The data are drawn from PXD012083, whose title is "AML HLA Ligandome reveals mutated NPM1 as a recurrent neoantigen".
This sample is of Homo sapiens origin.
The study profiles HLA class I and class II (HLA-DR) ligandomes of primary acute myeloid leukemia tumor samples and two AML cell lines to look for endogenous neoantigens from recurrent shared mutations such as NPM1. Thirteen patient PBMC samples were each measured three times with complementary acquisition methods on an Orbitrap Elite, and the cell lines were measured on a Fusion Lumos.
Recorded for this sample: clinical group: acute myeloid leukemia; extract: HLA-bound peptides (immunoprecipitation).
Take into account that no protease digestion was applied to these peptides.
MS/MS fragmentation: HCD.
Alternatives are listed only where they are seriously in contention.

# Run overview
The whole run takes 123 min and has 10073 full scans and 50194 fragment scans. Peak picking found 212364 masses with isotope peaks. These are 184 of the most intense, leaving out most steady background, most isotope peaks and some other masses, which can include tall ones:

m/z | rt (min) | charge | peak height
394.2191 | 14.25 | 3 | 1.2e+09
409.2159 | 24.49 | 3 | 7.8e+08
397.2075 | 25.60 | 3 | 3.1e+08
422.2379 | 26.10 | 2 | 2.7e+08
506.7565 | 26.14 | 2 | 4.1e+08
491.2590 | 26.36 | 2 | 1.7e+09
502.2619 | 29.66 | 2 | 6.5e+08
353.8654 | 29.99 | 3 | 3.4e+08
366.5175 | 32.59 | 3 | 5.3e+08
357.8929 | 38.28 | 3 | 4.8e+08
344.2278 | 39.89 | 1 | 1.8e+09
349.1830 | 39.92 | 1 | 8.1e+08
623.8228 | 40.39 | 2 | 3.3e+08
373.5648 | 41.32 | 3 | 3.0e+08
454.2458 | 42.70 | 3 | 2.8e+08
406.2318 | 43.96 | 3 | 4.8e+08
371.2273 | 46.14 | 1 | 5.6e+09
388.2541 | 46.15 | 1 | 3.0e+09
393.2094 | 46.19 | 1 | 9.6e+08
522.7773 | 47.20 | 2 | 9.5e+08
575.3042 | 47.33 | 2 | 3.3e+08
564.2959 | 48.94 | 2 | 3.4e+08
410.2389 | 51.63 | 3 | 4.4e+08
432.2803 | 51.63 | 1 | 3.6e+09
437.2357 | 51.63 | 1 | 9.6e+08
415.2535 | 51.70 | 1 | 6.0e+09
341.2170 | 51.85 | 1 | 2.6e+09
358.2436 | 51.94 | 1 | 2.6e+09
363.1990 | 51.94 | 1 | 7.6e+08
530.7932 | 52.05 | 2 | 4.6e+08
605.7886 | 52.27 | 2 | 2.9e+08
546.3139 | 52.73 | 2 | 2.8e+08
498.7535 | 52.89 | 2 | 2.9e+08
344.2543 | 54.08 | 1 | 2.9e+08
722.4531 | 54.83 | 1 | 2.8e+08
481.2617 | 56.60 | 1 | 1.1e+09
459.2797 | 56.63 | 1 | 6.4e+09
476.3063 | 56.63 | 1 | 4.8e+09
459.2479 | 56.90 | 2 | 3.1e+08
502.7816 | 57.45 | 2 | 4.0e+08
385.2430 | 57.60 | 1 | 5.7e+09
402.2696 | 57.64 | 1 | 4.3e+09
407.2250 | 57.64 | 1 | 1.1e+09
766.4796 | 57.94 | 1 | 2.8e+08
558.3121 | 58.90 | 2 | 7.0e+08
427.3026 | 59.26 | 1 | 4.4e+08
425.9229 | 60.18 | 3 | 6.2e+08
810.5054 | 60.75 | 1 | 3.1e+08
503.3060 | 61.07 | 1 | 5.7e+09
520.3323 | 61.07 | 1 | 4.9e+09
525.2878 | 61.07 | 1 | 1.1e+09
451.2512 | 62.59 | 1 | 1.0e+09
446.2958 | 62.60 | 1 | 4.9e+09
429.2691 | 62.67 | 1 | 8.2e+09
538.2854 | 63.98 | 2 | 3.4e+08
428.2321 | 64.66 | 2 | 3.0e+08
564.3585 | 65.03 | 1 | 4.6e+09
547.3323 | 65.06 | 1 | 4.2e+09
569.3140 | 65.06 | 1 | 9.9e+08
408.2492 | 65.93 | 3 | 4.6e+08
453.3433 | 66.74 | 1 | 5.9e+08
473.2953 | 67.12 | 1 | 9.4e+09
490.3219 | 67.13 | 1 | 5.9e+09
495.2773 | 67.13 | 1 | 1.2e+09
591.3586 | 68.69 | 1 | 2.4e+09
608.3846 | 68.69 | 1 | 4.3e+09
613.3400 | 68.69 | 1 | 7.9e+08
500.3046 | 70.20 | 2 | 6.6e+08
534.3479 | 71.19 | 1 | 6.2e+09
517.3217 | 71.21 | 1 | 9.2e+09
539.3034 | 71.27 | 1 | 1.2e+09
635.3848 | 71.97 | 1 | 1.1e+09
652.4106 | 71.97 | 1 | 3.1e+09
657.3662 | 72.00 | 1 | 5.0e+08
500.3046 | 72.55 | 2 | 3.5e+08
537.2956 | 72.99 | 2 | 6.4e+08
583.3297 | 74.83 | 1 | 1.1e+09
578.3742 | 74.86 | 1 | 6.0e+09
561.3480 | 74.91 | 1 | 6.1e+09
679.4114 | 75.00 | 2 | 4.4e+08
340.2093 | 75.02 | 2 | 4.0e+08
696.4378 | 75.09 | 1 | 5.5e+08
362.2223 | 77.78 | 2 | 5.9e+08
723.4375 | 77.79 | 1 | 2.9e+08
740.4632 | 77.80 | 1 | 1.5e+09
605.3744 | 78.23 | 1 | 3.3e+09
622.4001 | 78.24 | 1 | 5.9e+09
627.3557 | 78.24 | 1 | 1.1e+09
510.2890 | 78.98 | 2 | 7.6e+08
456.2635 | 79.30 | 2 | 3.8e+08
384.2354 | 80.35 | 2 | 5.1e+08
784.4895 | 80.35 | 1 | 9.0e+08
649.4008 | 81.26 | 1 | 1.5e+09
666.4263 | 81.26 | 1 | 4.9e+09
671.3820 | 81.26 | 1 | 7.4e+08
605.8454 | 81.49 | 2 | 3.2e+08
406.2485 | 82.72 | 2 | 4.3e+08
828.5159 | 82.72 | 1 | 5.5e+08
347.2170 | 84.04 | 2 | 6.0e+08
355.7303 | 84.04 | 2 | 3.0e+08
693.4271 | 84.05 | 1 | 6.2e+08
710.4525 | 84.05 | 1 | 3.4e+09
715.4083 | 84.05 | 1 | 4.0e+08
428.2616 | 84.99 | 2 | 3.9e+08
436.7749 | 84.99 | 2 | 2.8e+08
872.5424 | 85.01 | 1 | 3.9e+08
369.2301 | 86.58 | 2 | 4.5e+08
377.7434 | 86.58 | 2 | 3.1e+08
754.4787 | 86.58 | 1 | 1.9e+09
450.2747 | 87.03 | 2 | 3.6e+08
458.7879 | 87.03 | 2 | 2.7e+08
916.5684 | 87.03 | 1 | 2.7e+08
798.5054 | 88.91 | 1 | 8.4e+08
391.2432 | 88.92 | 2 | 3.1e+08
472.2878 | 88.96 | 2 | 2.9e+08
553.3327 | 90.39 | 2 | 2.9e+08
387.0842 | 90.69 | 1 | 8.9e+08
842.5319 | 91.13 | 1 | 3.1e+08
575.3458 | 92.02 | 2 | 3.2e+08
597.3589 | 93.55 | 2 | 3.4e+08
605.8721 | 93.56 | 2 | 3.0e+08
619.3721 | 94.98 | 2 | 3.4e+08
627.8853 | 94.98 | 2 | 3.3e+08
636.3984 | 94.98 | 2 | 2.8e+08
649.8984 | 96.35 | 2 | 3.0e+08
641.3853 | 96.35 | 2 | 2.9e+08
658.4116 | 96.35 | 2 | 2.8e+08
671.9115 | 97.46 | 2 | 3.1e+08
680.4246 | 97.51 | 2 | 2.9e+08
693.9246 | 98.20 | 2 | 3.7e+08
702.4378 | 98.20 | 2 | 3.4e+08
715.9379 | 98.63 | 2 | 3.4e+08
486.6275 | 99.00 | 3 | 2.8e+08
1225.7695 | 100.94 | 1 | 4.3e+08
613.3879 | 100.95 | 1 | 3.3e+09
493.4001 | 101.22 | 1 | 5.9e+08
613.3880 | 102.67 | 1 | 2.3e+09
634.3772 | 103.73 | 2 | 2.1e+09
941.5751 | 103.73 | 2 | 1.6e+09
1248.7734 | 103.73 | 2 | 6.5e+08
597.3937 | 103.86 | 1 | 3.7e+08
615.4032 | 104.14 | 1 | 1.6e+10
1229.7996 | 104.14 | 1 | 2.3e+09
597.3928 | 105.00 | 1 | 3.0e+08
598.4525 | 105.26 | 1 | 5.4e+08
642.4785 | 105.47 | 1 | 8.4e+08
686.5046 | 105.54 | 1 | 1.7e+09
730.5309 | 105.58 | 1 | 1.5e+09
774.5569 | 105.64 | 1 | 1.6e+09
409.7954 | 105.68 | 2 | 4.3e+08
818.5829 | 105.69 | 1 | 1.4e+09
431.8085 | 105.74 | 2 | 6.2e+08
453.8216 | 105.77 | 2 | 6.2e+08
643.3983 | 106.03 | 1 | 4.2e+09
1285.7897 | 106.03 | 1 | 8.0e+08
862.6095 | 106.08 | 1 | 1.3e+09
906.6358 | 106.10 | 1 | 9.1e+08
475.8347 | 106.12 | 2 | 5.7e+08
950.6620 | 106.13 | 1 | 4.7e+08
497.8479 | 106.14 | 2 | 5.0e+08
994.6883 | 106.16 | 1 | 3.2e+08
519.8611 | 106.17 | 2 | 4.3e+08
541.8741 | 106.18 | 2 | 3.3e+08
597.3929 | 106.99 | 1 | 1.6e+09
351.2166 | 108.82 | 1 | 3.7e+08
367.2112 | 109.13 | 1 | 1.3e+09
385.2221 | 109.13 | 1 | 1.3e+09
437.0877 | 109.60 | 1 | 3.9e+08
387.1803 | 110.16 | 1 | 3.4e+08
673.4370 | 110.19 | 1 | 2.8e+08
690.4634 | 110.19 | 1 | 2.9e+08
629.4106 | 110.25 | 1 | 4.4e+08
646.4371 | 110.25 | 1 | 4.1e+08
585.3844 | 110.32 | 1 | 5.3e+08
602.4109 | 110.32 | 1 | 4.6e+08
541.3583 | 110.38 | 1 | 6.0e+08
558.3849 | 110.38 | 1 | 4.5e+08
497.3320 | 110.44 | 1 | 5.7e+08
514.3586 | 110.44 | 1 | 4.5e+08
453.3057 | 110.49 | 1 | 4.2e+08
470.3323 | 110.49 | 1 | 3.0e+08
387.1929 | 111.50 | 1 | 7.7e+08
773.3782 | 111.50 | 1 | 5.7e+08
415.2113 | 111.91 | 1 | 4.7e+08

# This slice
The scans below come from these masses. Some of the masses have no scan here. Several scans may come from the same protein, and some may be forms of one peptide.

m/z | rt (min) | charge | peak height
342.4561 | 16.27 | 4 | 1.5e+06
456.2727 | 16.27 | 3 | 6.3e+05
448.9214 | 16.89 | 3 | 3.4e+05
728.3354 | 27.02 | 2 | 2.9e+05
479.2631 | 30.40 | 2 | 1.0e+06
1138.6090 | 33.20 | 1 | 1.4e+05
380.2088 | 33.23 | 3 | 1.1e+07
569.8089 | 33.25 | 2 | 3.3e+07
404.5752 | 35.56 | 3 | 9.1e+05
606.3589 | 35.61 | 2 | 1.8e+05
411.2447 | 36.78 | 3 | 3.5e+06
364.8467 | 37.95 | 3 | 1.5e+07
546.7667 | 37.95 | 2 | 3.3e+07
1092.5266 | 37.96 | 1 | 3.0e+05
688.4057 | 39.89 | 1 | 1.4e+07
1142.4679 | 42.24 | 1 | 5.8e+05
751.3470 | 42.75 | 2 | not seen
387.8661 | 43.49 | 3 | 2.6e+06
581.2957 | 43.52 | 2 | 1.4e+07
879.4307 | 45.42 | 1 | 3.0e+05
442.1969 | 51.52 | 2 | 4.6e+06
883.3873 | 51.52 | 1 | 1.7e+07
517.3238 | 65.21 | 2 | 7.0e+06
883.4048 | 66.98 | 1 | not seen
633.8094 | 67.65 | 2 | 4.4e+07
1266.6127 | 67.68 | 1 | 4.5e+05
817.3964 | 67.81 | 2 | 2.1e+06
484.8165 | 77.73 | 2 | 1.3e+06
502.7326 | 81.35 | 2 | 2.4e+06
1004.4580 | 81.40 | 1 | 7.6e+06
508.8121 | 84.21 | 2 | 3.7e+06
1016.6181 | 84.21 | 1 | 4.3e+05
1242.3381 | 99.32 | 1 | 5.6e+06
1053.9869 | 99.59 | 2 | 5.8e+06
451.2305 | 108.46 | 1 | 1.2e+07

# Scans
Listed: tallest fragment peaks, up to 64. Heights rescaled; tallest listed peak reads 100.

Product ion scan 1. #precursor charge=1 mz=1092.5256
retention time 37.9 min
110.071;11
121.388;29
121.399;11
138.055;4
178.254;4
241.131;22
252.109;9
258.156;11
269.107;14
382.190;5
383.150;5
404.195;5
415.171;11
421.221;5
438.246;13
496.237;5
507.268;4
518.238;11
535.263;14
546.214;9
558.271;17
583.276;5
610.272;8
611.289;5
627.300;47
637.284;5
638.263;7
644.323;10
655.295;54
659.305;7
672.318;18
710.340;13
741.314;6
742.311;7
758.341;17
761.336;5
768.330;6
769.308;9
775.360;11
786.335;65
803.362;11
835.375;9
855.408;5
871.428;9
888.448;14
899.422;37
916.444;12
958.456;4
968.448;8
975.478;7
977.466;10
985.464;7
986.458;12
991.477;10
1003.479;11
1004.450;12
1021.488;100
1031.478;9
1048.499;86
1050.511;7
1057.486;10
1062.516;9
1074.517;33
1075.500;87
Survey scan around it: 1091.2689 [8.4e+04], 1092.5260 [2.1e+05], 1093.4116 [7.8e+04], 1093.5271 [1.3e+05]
Interpretation: TRYNHMLSA (near certain, 99%)
Protein: Condensin complex subunit 1 (NCAPD2, Q15021)
Labelled peaks:
H immonium: 110.071
internal NH: 252.109
b2+: 258.156
internal HM: 269.107
internal HML: 382.190
internal NHM: 383.150
internal YNH: 415.171
b3+: 421.221
internal NHML: 496.237
a4+: 507.268
b4-NH3+: 518.238
b4+: 535.263
internal YNHM: 546.214
y5+: 558.271
a5+: 644.323
b5-NH3+: 655.295
b5+: 672.318
b6-NH3+: 786.335
b6+: 803.362
y7+: 835.375
a7+: 888.448
b7-NH3+: 899.422
b7+: 916.444
a8+: 975.478
b8-H2O+: 985.464
b8-NH3+: 986.458
y8+: 991.477
b8+: 1003.479
parent-H2O+: 1074.517
parent-NH3+: 1075.500

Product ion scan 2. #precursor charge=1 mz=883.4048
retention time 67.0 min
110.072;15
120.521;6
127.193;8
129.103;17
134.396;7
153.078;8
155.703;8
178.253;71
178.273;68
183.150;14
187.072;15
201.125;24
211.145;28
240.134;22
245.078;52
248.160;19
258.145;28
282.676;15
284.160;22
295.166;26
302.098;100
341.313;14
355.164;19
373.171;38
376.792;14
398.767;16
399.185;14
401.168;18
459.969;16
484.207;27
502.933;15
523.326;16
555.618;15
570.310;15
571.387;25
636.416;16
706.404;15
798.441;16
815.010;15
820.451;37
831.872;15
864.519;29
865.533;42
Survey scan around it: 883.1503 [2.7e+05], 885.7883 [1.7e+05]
Interpretation: DEGVTSLY (very likely, 85%); or something else (long shot, 15%)
Protein: Mitochondrial carnitine/acylcarnitine carrier protein (SLC25A20, O43772)
Labelled peaks:
internal GVT-H2O: 240.134
b2+: 245.078
internal GVT: 258.145
y2+: 295.166
b3+: 302.098
a4+: 373.171
b4+: 401.168
b5-H2O+: 484.207

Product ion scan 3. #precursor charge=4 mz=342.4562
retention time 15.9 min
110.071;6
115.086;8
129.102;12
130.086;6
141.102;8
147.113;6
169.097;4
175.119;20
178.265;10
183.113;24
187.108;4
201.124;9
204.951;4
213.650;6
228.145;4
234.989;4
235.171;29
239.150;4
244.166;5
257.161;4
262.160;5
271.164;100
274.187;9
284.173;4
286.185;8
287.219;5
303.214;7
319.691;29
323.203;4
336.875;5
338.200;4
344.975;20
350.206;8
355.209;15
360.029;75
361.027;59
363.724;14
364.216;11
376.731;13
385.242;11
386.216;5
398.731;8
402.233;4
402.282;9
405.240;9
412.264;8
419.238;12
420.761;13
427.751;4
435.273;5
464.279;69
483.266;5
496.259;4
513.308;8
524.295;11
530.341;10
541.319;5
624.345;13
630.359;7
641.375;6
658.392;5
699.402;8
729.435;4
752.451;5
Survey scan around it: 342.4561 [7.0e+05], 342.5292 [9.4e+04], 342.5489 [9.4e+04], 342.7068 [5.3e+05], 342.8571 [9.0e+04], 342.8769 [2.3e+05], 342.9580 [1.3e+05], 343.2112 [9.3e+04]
Interpretation: RLRDPAQQVRK (near certain, 99%)
Protein: Condensin complex subunit 1 (NCAPD2, Q15021)
Labelled peaks:
y1-H2O+: 129.102
y1-NH3+: 130.086
y1+: 147.113
b3++: 213.650
y4-NH3++: 257.161
b4-H2O++: 262.160
b4++: 271.164
y2-NH3+: 286.185
y2+: 303.214
b5++: 319.691
parent-NH3++++: 338.200
b6++: 355.209
y3+: 402.282
b7++: 419.238
b8++: 483.266
y4-NH3+: 513.308
b4-NH3+: 524.295
y4+: 530.341
b4+: 541.319
y5-NH3+: 641.375
y5+: 658.392
y6+: 729.435

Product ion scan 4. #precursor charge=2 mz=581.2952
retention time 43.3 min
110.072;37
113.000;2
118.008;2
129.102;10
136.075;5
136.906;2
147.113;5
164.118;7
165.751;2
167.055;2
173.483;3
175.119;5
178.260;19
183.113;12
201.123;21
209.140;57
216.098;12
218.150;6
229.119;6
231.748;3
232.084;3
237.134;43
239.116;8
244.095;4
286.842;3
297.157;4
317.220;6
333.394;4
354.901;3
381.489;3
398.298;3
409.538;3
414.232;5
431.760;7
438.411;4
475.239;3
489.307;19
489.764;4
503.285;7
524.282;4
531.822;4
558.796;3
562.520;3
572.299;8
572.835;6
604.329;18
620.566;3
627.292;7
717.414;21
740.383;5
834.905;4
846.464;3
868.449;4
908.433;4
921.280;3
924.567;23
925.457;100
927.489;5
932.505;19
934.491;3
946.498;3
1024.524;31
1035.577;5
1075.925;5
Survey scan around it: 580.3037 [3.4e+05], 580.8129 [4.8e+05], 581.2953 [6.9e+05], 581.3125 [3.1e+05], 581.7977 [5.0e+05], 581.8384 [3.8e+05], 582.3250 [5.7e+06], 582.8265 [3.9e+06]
Interpretation: HVGQLTGMYR (near certain, 99%)
Protein: Pre-mRNA-processing-splicing factor 8 (PRPF8, Q6P2Q9)
Labelled peaks:
H immonium: 110.072
Y immonium: 136.075
y1+: 175.119
a2+: 209.140
b2+: 237.134
y5+: 627.292
y6+: 740.383
y8-NH3+: 908.433
y8+: 925.457
y9+: 1024.524

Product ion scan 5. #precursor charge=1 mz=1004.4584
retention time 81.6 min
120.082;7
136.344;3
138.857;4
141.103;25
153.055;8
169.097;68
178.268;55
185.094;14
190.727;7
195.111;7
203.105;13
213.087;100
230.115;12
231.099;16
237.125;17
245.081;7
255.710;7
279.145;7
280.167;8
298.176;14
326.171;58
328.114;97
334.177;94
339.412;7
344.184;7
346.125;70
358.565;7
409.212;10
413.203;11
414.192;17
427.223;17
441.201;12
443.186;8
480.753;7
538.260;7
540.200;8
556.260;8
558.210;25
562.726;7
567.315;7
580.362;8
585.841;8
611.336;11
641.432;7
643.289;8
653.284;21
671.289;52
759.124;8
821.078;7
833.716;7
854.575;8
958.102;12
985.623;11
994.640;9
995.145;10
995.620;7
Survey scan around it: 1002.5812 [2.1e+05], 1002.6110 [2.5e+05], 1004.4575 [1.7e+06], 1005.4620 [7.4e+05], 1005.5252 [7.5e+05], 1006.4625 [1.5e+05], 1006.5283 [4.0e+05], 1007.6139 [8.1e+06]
Interpretation: TEDPDLPAF (near certain, 99%)
Protein: Pre-mRNA-processing-splicing factor 8 (PRPF8, Q6P2Q9)
Labelled peaks:
F immonium: 120.082
a2+: 203.105
b2+: 231.099
y2+: 237.125
internal PDL: 326.171
internal DPD: 328.114
y3+: 334.177
b3+: 346.125
internal DPDL: 441.201
b4+: 443.186
b5-H2O+: 540.200
b5+: 558.210
b6-H2O+: 653.284
b6+: 671.289

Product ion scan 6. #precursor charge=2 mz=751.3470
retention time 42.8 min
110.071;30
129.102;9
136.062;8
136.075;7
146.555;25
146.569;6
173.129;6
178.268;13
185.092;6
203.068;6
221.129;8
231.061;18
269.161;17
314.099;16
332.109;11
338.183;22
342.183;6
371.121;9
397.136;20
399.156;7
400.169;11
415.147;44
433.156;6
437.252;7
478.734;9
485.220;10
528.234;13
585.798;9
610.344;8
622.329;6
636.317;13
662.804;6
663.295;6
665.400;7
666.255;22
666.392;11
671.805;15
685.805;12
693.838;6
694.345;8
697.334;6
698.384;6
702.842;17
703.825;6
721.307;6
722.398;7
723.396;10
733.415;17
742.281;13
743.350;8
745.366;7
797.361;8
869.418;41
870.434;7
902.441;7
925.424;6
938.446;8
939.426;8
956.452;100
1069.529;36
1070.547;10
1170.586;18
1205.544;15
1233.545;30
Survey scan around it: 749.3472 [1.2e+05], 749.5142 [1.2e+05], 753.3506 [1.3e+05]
Interpretation: DDTTLSGSDRNAHL (near certain, 99%)
Protein: Condensin complex subunit 1 (NCAPD2, Q15021)
Labelled peaks:
H immonium: 110.071
a2+: 203.068
b2+: 231.061
y2+: 269.161
b3-H2O+: 314.099
b3+: 332.109
b4-H2O+: 415.147
b4+: 433.156
y9++: 478.734
b5-H2O+: 528.234
y11++: 585.798
y5+: 610.344
y12++: 636.317
b13++: 685.805
y13++: 693.838
y13++ isotope: 694.345
y8+: 869.418
y9-H2O+: 938.446
y9-NH3+: 939.426
y9+: 956.452
y10+: 1069.529
y11+: 1170.586
a12+: 1205.544
b12+: 1233.545

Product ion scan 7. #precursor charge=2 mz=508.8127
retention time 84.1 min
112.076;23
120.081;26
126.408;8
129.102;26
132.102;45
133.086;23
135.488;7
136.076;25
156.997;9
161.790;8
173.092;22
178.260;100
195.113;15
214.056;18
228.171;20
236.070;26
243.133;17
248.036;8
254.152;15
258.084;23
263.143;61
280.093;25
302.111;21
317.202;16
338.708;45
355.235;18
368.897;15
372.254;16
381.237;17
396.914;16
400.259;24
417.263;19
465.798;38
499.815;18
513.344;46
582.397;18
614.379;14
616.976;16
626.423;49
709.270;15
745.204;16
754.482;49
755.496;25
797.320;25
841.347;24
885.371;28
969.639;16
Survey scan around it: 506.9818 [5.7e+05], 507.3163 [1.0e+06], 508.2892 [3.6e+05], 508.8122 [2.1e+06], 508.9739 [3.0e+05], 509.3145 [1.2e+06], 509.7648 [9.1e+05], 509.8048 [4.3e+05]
Interpretation: ATVKIIQML (near certain, 99%)
Protein: Condensin complex subunit 1 (NCAPD2, Q15021)
Labelled peaks:
y1+: 132.102
b2+: 173.092
b3-H2O+: 254.152
y2+: 263.143
internal IIQ: 355.235
b4+: 400.259
parent-H2O++: 499.815
b5+: 513.344
b6+: 626.423
b7+: 754.482

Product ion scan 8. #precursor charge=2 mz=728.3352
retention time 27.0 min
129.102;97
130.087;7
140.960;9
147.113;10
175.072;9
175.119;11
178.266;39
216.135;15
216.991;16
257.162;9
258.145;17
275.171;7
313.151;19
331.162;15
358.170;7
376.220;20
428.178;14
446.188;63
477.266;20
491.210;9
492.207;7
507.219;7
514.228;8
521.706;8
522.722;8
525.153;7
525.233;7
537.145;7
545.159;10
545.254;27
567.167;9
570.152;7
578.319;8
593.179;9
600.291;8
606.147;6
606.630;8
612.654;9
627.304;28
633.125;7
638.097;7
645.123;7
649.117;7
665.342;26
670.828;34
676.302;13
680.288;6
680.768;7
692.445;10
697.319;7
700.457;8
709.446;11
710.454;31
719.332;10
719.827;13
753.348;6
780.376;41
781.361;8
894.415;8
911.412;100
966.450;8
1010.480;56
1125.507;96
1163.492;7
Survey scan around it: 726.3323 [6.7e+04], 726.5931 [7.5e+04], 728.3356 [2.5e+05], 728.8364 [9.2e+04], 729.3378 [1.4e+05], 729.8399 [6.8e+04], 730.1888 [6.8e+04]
Interpretation: DSKDVMDSTTTQK (near certain, 99%)
Protein: Pre-mRNA-processing-splicing factor 8 (PRPF8, Q6P2Q9)
Labelled peaks:
y1-H2O+: 129.102
y1-NH3+: 130.087
y1+: 147.113
a2+: 175.072
internal SK: 216.135
y2-H2O+: 257.162
y2-NH3+: 258.145
y2+: 275.171
b3-H2O+: 313.151
b3+: 331.162
y3+: 376.220
b4-H2O+: 428.178
b4+: 446.188
y4+: 477.266
b5+: 545.254
y5+: 578.319
y11++: 627.304
y6+: 665.342
y12++: 670.828
b6+: 676.302
parent-H2O++: 719.332
parent-NH3++: 719.827
y7+: 780.376
y8+: 911.412
y9+: 1010.480
y10+: 1125.507
b11-H2O+: 1163.492

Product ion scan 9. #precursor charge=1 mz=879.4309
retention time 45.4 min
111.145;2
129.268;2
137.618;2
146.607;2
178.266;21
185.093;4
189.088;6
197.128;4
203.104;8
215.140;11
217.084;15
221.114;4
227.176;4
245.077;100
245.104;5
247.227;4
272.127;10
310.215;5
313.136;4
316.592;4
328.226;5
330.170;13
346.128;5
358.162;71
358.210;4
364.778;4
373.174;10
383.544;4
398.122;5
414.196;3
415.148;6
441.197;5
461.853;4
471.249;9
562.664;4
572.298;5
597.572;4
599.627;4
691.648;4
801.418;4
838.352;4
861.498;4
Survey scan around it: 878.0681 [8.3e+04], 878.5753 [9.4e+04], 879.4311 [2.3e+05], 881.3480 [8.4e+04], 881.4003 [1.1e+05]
Interpretation: DEIITSTT (near certain, 98%)
Protein: Pre-mRNA-processing-splicing factor 8 (PRPF8, Q6P2Q9)
Labelled peaks:
internal TS: 189.088
internal IT-H2O: 197.128
y2-H2O+: 203.104
internal IT: 215.140
a2+: 217.084
y2+: 221.114
internal II: 227.176
b2+: 245.077
internal IIT-H2O: 310.215
internal IIT: 328.226
a3+: 330.170
b3+: 358.162
b4+: 471.249
b5+: 572.298

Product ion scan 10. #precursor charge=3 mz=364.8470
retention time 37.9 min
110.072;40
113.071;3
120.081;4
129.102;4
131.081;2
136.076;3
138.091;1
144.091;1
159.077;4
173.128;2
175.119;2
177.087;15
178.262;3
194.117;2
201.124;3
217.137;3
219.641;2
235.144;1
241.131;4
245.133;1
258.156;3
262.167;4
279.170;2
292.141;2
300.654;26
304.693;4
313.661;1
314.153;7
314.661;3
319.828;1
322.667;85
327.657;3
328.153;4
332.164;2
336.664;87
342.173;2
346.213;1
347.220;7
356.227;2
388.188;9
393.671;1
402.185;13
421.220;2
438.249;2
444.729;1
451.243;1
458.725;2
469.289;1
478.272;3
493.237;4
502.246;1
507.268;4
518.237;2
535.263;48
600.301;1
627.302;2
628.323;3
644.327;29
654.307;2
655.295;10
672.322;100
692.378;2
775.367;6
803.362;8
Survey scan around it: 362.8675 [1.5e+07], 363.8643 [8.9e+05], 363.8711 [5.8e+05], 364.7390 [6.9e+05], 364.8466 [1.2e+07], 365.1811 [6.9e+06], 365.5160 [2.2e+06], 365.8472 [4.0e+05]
The same neutral mass as scan 1, in a different charge state and at about the same time. Recurring here: scan 1's b2+, b3+, b4+, b5+ and b6+.
Interpretation: TRYNHMLSA (near certain, 99%)
Protein: Condensin complex subunit 1 (NCAPD2, Q15021)
Labelled peaks:
H immonium: 110.072
Y immonium: 136.076
y2-H2O+: 159.077
internal LS-CO: 173.128
y2+: 177.087
internal LS: 201.124
internal ML-CO: 217.137
b2-NH3+: 241.131
internal ML: 245.133
b2+: 258.156
internal MLS-H2O: 314.153
b5-H2O++: 327.657
b5-NH3++: 328.153
internal MLS: 332.164
b5++: 336.664
b6-NH3++: 393.671
b6++: 402.185
b3+: 421.220
b7++: 458.725
b8-H2O++: 493.237
b8++: 502.246
a4+: 507.268
b4-NH3+: 518.237
b4+: 535.263
a5+: 644.327
b5-H2O+: 654.307
b5-NH3+: 655.295
b5+: 672.322
a6+: 775.367
b6+: 803.362

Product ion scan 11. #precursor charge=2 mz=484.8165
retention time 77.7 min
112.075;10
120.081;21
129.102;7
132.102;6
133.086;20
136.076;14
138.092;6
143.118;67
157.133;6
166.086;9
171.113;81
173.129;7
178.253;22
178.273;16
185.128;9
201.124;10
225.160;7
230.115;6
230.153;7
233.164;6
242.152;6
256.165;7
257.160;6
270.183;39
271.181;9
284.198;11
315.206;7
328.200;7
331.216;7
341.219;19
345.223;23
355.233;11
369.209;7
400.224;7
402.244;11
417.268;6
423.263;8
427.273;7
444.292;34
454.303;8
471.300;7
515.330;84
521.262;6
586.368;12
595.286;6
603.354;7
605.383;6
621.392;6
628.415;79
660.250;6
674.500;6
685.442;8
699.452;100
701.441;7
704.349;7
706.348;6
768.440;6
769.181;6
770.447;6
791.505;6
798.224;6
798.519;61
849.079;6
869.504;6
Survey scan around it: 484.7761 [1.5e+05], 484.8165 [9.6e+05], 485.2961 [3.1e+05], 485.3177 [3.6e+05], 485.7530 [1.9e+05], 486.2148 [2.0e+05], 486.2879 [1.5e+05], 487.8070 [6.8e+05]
Interpretation: AVVALAVGRL (near certain, 99%)
Protein: Condensin complex subunit 1 (NCAPD2, Q15021)
Labelled peaks:
y1+: 132.102
a2+: 143.118
internal AL-CO: 157.133
b2+: 171.113
internal AL: 185.128
internal ALA: 256.165
b3+: 270.183
internal VAL: 284.198
y3-NH3+: 328.200
b4+: 341.219
y3+: 345.223
internal VALA: 355.233
y4+: 444.292
b5+: 454.303
y5+: 515.330
y6+: 628.415
y7+: 699.452
y8+: 798.519

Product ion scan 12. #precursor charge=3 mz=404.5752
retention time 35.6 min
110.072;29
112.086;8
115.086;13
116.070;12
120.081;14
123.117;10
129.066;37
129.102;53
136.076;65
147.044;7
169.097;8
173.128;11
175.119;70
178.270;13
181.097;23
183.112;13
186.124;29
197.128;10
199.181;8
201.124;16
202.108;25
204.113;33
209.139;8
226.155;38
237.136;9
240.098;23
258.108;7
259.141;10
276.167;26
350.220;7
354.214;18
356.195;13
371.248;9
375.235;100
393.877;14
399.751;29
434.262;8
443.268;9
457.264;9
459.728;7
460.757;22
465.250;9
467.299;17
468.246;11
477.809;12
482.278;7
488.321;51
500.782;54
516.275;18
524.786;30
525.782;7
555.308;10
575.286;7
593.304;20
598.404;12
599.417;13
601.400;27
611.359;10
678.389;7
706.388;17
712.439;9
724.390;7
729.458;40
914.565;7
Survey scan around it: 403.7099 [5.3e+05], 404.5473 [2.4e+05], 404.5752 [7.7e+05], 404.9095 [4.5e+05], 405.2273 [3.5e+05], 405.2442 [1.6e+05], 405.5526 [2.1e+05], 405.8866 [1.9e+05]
Interpretation: EQPKQIIVTR (near certain, 99%)
Protein: Pre-mRNA-processing-splicing factor 8 (PRPF8, Q6P2Q9)
Labelled peaks:
R-NH3 immonium: 112.086
y1+: 175.119
b2-H2O+: 240.098
b2+: 258.108
y2-NH3+: 259.141
y2+: 276.167
internal QPK: 354.214
y3+: 375.235
b4-H2O+: 465.250
internal PKQI: 467.299
y8++: 477.809
y4+: 488.321
b5-H2O+: 593.304
y5+: 601.400
b6-H2O+: 706.388
y6-NH3+: 712.439
b6+: 724.390
y6+: 729.458

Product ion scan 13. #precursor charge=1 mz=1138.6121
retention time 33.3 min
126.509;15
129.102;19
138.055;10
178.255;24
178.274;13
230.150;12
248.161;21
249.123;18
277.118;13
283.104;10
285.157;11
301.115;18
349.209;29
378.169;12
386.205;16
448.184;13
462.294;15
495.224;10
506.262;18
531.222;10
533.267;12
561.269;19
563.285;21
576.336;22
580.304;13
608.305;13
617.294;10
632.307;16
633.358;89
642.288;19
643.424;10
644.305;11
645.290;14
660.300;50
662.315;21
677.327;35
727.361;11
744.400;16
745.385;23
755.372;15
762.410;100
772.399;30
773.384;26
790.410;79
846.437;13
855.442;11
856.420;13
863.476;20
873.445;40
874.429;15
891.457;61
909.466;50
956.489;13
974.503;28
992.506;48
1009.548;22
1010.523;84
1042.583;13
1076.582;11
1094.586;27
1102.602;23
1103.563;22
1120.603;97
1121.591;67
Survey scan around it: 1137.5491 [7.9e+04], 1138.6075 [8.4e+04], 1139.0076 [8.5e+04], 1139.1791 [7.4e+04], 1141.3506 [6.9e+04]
Interpretation: KTFEGNLTTK (near certain, 99%)
Protein: Pre-mRNA-processing-splicing factor 8 (PRPF8, Q6P2Q9)
Labelled peaks:
y1-H2O+: 129.102
b2+: 230.150
y2+: 248.161
internal TF: 249.123
internal FE: 277.118
internal EGN-H2O: 283.104
internal GNL: 285.157
internal EGN: 301.115
y3+: 349.209
internal TFE: 378.169
internal GNLT: 386.205
internal FEGN: 448.184
y4+: 462.294
b4+: 506.262
b5+: 563.285
y5+: 576.336
y6+: 633.358
b6-NH3+: 660.300
b6+: 677.327
b7-H2O+: 772.399
b7-NH3+: 773.384
b7+: 790.410
b8-H2O+: 873.445
b8-NH3+: 874.429
b8+: 891.457
y8+: 909.466
b9-H2O+: 974.503
b9+: 992.506
y9+: 1010.523
parent-H2O+: 1120.603
parent-NH3+: 1121.591

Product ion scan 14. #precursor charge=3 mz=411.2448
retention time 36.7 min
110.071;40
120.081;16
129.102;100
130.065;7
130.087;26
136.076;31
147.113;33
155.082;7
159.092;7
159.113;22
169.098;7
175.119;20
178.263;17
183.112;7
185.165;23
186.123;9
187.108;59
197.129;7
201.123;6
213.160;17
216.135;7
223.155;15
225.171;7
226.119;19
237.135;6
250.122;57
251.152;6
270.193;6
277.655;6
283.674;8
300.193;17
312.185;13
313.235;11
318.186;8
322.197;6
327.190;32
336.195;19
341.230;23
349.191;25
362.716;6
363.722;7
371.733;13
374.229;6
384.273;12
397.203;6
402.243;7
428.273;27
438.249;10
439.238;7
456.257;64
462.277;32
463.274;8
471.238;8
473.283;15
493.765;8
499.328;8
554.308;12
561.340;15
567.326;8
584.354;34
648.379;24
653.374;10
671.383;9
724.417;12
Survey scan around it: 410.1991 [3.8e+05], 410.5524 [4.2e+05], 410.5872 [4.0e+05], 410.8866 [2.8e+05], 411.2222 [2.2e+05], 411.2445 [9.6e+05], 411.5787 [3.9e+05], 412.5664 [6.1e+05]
Interpretation: RLADKSVLVCK (near certain, 99%)
Protein: Condensin complex subunit 1 (NCAPD2, Q15021)
Labelled peaks:
y1-H2O+: 129.102
y1-NH3+: 130.087
y1+: 147.113
internal SV-CO: 159.113
internal SV-H2O: 169.098
internal VL-CO: 185.165
internal SV: 187.108
internal VL: 213.160
internal KS: 216.135
y2+: 250.122
b2+: 270.193
b5-H2O++: 283.674
internal SVL: 300.193
a3+: 313.235
b6-H2O++: 327.190
b6++: 336.195
b3+: 341.230
y3+: 349.191
b4-H2O+: 438.249
b4+: 456.257
y4+: 462.277
y5+: 561.340
b5-NH3+: 567.326
b5+: 584.354
y6+: 648.379
b6-H2O+: 653.374
b6+: 671.383

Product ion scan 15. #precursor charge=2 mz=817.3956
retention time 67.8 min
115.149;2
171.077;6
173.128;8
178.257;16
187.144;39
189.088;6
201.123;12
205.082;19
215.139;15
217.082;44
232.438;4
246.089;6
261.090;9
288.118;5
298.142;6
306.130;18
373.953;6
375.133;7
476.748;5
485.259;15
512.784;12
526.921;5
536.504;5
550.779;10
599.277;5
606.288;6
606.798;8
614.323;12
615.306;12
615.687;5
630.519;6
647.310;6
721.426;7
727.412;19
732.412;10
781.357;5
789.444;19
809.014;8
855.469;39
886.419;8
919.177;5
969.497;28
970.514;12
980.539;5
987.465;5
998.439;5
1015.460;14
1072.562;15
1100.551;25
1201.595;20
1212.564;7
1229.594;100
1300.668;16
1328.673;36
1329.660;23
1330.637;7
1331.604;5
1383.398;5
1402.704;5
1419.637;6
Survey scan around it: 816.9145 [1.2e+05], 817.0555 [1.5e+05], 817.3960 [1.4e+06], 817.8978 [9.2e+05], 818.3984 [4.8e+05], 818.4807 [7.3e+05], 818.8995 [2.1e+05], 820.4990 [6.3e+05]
Interpretation: TLENRLQNMEVTDA (near certain, 99%)
Protein: Serine--tRNA ligase, cytoplasmic (SARS1, P49591)
Labelled peaks:
internal VT-CO: 173.128
a2+: 187.144
internal TD-CO: 189.088
internal VT: 201.123
y2+: 205.082
b2+: 215.139
internal TD: 217.082
internal NM: 246.089
internal ME: 261.090
y3-H2O+: 288.118
y3+: 306.130
internal NME: 375.133
b8-NH3++: 476.748
b8++: 485.259
b9++: 550.779
b5+: 614.323
b10++: 615.306
b6+: 727.412
b7+: 855.469
a9+: 1072.562
b9+: 1100.551
a10+: 1201.595
b10-NH3+: 1212.564
b10+: 1229.594
a11+: 1300.668
b11+: 1328.673

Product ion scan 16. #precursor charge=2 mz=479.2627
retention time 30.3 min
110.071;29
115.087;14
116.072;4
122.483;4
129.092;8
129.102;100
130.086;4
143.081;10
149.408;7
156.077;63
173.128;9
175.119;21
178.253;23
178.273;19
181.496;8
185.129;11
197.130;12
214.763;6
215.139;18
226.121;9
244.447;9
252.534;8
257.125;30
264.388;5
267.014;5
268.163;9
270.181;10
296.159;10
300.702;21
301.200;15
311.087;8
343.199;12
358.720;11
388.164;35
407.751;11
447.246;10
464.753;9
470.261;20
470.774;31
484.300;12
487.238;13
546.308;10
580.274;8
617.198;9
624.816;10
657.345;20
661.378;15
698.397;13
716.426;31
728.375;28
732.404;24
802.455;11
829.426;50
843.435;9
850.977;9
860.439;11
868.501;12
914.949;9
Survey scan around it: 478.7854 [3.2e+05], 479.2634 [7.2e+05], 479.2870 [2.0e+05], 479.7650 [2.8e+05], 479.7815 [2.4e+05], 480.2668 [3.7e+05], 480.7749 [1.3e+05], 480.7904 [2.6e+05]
Interpretation: KTAGLVMTH (near certain, 99%)
Protein: Condensin complex subunit 1 (NCAPD2, Q15021)
Labelled peaks:
H immonium: 110.071
y1+: 156.077
y2+: 257.125
internal GLV: 270.181
internal TAGL: 343.199
y3+: 388.164
parent-H2O++: 470.261
y4+: 487.238
y6+: 657.345
y7+: 728.375
b8+: 802.455
y8+: 829.426

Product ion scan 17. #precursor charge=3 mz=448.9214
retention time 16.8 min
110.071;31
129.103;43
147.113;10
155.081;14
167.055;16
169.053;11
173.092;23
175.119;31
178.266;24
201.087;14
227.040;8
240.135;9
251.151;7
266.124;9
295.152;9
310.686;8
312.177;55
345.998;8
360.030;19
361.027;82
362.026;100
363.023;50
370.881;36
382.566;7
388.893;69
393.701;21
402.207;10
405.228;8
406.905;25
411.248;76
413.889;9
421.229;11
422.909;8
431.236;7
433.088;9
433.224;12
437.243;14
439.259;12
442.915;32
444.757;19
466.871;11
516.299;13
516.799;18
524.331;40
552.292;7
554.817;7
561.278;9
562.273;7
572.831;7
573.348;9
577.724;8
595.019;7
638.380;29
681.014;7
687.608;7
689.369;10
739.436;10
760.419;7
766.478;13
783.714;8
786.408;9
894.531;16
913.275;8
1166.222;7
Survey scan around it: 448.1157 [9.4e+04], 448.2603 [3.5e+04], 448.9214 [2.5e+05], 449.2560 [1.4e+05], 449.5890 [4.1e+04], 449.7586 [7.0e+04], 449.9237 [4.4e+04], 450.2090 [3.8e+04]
Interpretation: EALHQKNIVHR (near certain, 99%)
Protein: Serine/threonine-protein kinase 40 (STK40, Q8N2I9)
Labelled peaks:
H immonium: 110.071
a2+: 173.092
y1+: 175.119
b2+: 201.087
y2-NH3+: 295.152
y2+: 312.177
b7-H2O++: 402.207
y3+: 411.248
b4-H2O+: 433.224
y7-NH3++: 439.259
parent-H2O+++: 442.915
y8++: 516.299
y4+: 524.331
b5-H2O+: 561.278
b5-NH3+: 562.273
y9++: 572.831
y5+: 638.380
b6-H2O+: 689.369
y6+: 766.478
y7+: 894.531

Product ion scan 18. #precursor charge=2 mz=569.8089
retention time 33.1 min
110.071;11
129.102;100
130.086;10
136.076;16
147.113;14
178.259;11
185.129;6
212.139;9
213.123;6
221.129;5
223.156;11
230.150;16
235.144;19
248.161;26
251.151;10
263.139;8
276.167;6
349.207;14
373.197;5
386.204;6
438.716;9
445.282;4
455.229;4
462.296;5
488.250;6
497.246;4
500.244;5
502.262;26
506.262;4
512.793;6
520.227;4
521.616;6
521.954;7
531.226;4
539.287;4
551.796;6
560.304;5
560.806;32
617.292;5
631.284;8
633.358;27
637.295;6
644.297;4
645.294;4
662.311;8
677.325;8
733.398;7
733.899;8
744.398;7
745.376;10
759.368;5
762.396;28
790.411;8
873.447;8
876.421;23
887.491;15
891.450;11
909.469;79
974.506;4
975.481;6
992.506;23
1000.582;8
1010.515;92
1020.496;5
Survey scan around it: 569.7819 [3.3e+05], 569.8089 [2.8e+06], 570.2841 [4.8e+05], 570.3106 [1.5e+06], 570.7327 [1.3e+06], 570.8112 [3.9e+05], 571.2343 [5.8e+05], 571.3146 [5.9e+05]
Same neutral mass as scan 13, at another charge and at about the same time. Recurring here: scan 13's b8+, b9+, y2+, y3+, y4+, y6+, y8+ and y9+.
Interpretation: KTFEGNLTTK (near certain, 99%)
Protein: Pre-mRNA-processing-splicing factor 8 (PRPF8, Q6P2Q9)
Labelled peaks:
y1-H2O+: 129.102
y1-NH3+: 130.086
y1+: 147.113
b2-H2O+: 212.139
b2-NH3+: 213.123
b2+: 230.150
y2+: 248.161
y3+: 349.207
internal GNLT: 386.204
y4+: 462.296
b4-H2O+: 488.250
y9-NH3++: 497.246
b4+: 506.262
parent-H2O++: 560.806
y6+: 633.358
b6+: 677.325
y7-NH3+: 745.376
y7+: 762.396
b7+: 790.411
b8-H2O+: 873.447
b8+: 891.450
y8+: 909.469
b9-NH3+: 975.481
b9+: 992.506
y9+: 1010.515

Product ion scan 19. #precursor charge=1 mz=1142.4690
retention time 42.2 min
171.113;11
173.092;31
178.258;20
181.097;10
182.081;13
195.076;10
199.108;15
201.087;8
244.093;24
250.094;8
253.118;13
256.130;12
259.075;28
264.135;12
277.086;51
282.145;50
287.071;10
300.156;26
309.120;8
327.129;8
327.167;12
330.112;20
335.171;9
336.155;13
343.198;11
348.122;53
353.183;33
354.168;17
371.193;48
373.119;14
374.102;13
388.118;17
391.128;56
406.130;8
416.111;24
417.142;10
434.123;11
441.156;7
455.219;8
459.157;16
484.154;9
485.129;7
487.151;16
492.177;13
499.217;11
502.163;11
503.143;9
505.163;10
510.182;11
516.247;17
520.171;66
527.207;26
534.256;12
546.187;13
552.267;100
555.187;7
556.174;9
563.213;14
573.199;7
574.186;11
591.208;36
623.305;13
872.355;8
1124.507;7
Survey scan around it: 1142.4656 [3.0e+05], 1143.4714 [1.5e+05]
Interpretation: NEM[Oxidation]EAPTTAY (near certain, 99%)
Protein: Hematopoietic lineage cell-specific protein (HCLS1, P14317)
Labelled peaks:
y1+: 182.081
b2+: 244.093
y2+: 253.118
internal PTT-H2O: 282.145
internal PTT: 300.156
b3-CH4SO+: 327.129
internal M[Oxidation]EA-H2O: 330.112
y3-H2O+: 336.155
internal M[Oxidation]EA: 348.122
y3+: 354.168
internal APTT: 371.193
internal EM[Oxidation]E-H2O: 388.118
b3+: 391.128
internal EM[Oxidation]E: 406.130
y4+: 455.219
a4+: 492.177
b4+: 520.171
b5-CH4SO+: 527.207
y5-H2O+: 534.256
y5+: 552.267
a5+: 563.213
b5-H2O+: 573.199
b5-NH3+: 574.186
b5+: 591.208
y6+: 623.305
b8-H2O+: 872.355

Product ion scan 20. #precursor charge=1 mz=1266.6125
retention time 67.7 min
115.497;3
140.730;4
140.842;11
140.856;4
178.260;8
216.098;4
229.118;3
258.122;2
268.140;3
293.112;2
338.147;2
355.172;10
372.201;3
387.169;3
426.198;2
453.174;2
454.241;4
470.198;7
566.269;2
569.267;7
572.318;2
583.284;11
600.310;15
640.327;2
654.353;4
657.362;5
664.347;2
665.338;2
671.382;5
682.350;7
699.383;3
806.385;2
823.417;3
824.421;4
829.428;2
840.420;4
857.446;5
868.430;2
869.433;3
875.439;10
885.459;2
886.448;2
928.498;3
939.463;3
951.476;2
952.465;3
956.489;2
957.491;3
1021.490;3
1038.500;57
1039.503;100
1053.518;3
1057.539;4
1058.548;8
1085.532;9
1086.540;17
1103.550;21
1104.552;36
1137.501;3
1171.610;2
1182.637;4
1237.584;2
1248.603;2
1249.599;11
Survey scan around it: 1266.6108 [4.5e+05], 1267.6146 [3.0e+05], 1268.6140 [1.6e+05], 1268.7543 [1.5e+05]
Interpretation: IDSQRVWAEY (near certain, 99%)
Protein: Pre-mRNA-processing-splicing factor 8 (PRPF8, Q6P2Q9)
Labelled peaks:
b2+: 229.118
y2-H2O+: 293.112
internal SQR: 372.201
internal WAE: 387.169
a5+: 572.318
b5-NH3+: 583.284
b5+: 600.310
a6+: 671.382
b6-NH3+: 682.350
b6+: 699.383
y6-NH3+: 806.385
y6+: 823.417
b7-NH3+: 868.430
b7+: 885.459
a8+: 928.498
b8-NH3+: 939.463
y7+: 951.476
b8+: 956.489
y8-NH3+: 1021.490
y8+: 1038.500
a9+: 1057.539
b9+: 1085.532
parent-H2O+: 1248.603
parent-NH3+: 1249.599

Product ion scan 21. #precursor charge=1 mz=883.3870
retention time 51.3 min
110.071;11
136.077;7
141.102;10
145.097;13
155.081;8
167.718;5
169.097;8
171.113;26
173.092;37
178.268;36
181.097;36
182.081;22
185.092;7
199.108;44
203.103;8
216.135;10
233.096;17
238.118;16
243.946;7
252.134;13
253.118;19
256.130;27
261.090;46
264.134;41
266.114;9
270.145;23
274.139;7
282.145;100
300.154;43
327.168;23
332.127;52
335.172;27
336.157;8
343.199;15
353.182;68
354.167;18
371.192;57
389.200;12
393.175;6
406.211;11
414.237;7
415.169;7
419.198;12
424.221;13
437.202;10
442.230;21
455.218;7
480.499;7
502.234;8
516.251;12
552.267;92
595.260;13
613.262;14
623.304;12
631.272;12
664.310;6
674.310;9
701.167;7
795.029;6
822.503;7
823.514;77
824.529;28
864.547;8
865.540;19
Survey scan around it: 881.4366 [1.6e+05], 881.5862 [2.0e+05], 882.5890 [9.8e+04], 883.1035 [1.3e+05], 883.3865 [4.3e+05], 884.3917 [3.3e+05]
Relative to scan 19, the neutral mass is about 259.08 Da lighter. Recurring here: scan 19's y1+, y2+, y3+, y4+, y5+ and y6+. Shifted by that mass: that scan's b4+ to 261.090 (b2+ here), b5+ to 332.127 (b3+ here).
Interpretation: MEAPTTAY (near certain, 99%)
Protein: Hematopoietic lineage cell-specific protein (HCLS1, P14317)
Labelled peaks:
Y immonium: 136.077
y1+: 182.081
a2+: 233.096
internal APT-H2O: 252.134
y2+: 253.118
internal TTA-H2O: 256.130
b2+: 261.090
internal APT: 270.145
internal TTA: 274.139
internal PTT-H2O: 282.145
internal PTT: 300.154
b3+: 332.127
y3-H2O+: 336.157
y3+: 354.167
internal APTT: 371.192
y4-H2O+: 437.202
y4+: 455.218
y5+: 552.267
b6-H2O+: 613.262
y6+: 623.304
b6+: 631.272

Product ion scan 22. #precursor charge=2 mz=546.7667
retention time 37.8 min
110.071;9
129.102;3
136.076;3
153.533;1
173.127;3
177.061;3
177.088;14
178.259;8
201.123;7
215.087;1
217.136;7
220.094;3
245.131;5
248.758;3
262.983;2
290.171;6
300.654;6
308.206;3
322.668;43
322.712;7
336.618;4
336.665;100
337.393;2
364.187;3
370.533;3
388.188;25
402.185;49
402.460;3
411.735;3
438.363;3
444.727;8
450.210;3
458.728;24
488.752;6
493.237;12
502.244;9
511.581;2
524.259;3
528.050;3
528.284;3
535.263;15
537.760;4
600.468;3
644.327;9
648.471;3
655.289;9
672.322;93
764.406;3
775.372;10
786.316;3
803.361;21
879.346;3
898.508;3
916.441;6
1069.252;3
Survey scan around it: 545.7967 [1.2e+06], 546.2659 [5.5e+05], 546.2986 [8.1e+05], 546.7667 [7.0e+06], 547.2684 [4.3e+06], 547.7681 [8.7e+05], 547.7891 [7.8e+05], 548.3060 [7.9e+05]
Interpretation: TRNYHMLSA (toss-up, 55%); or TRYNHMLSA (long shot, 20%); or something else (long shot, 25%)
Labelled peaks, assuming the first:
H immonium: 110.071
Y immonium: 136.076
internal LS-CO: 173.127
y2+: 177.088
internal LS: 201.123
internal ML-CO: 217.136
internal ML: 245.131
y3+: 290.171
b5++: 336.665
b6++: 402.185
b7-NH3++: 450.210
b7++: 458.728
b8-H2O++: 493.237
b8++: 502.244
b4+: 535.263
parent-H2O++: 537.760
a5+: 644.327
b5-NH3+: 655.289
b5+: 672.322
a6+: 775.372
b6+: 803.361
b7+: 916.441

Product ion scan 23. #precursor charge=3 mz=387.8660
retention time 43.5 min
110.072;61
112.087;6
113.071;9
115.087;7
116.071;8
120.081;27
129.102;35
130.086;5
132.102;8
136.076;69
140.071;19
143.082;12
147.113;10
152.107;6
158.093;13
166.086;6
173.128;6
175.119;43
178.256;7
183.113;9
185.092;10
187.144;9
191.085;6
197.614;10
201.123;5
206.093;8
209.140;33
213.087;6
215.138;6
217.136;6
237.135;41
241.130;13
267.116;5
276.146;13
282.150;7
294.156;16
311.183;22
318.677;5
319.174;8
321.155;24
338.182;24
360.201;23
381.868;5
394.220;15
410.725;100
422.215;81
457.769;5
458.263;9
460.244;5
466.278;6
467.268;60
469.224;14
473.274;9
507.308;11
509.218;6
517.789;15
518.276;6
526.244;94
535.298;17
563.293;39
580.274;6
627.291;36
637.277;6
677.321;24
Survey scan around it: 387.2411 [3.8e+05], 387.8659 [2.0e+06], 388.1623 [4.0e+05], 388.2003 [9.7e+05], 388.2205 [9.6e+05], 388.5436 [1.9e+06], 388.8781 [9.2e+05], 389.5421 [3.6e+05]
The same neutral mass as scan 4, in a different charge state and at about the same time. Recurring here: that scan's b2+, y1+ and y5+.
Interpretation: HVGQLTGMYR (near certain, 99%)
Protein: Pre-mRNA-processing-splicing factor 8 (PRPF8, Q6P2Q9)
Labelled peaks:
H immonium: 110.072
R-NH3 immonium: 112.087
Y immonium: 136.076
y1-NH3+: 158.093
y1+: 175.119
internal LT-CO: 187.144
a2+: 209.140
internal LT: 215.138
b2+: 237.135
b3-H2O+: 276.146
b3+: 294.156
b6++: 318.677
y2-NH3+: 321.155
y2+: 338.182
a4+: 394.220
b4+: 422.215
y3+: 469.224
a5+: 507.308
y4-NH3+: 509.218
b5-NH3+: 518.276
y4+: 526.244
b5+: 535.298
y5+: 627.291

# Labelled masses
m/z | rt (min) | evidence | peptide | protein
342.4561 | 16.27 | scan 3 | RLRDPAQQVRK | NCAPD2
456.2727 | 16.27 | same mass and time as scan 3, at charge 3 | RLRDPAQQVRK | NCAPD2
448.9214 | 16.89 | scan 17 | EALHQKNIVHR | STK40
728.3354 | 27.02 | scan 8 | DSKDVMDSTTTQK | PRPF8
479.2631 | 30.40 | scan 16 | KTAGLVMTH | NCAPD2
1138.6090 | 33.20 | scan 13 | KTFEGNLTTK | PRPF8
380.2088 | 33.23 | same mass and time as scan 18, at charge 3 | KTFEGNLTTK | PRPF8
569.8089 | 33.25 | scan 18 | KTFEGNLTTK | PRPF8
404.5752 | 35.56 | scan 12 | EQPKQIIVTR | PRPF8
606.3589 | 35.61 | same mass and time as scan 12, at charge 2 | EQPKQIIVTR | PRPF8
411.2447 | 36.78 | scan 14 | RLADKSVLVCK | NCAPD2
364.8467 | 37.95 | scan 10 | TRYNHMLSA | NCAPD2
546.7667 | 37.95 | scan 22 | TRNYHMLSA (uncertain) | -
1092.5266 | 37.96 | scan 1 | TRYNHMLSA | NCAPD2
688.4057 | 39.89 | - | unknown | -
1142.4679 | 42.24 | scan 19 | NEM[Oxidation]EAPTTAY | HCLS1
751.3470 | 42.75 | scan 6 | DDTTLSGSDRNAHL | NCAPD2
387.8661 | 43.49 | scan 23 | HVGQLTGMYR | PRPF8
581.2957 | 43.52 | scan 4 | HVGQLTGMYR | PRPF8
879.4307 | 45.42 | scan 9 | DEIITSTT | PRPF8
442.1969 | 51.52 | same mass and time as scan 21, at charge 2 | MEAPTTAY | HCLS1
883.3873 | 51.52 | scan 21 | MEAPTTAY | HCLS1
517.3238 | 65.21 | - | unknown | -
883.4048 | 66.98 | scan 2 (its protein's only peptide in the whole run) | DEGVTSLY | SLC25A20 (rests on one peptide)
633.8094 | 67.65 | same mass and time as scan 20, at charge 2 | IDSQRVWAEY | PRPF8
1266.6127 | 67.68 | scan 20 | IDSQRVWAEY | PRPF8
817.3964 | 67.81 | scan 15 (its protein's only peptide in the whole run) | TLENRLQNMEVTDA | SARS1 (rests on one peptide)
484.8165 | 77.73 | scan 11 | AVVALAVGRL | NCAPD2
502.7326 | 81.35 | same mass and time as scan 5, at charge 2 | TEDPDLPAF | PRPF8
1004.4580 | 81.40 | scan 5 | TEDPDLPAF | PRPF8
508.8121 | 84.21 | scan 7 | ATVKIIQML | NCAPD2
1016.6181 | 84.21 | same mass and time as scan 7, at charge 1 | ATVKIIQML | NCAPD2
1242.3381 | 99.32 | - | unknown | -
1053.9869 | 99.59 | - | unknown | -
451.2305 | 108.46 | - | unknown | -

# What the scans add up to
- Scans 1, 3, 6, 7, 10, 11, 14 and 16: 7 peptides of Condensin complex subunit 1 (NCAPD2, Q15021). These scans cover residues 101-114, 232-248, 404-422 and 1100-1118 of its 1401 residues.
- Scans 4, 5, 8, 9, 12, 13, 18, 20 and 23: 7 peptides of Pre-mRNA-processing-splicing factor 8 (PRPF8, Q6P2Q9). These scans cover residues 342-350, 584-593, 1380-1389, 1647-1659, 1792-1801, 1856-1865 and 2052-2059 of its 2335 residues.
- Scans 19 and 21: 2 peptides of Hematopoietic lineage cell-specific protein (HCLS1, P14317). These scans cover residues 213-222 of its 486 residues.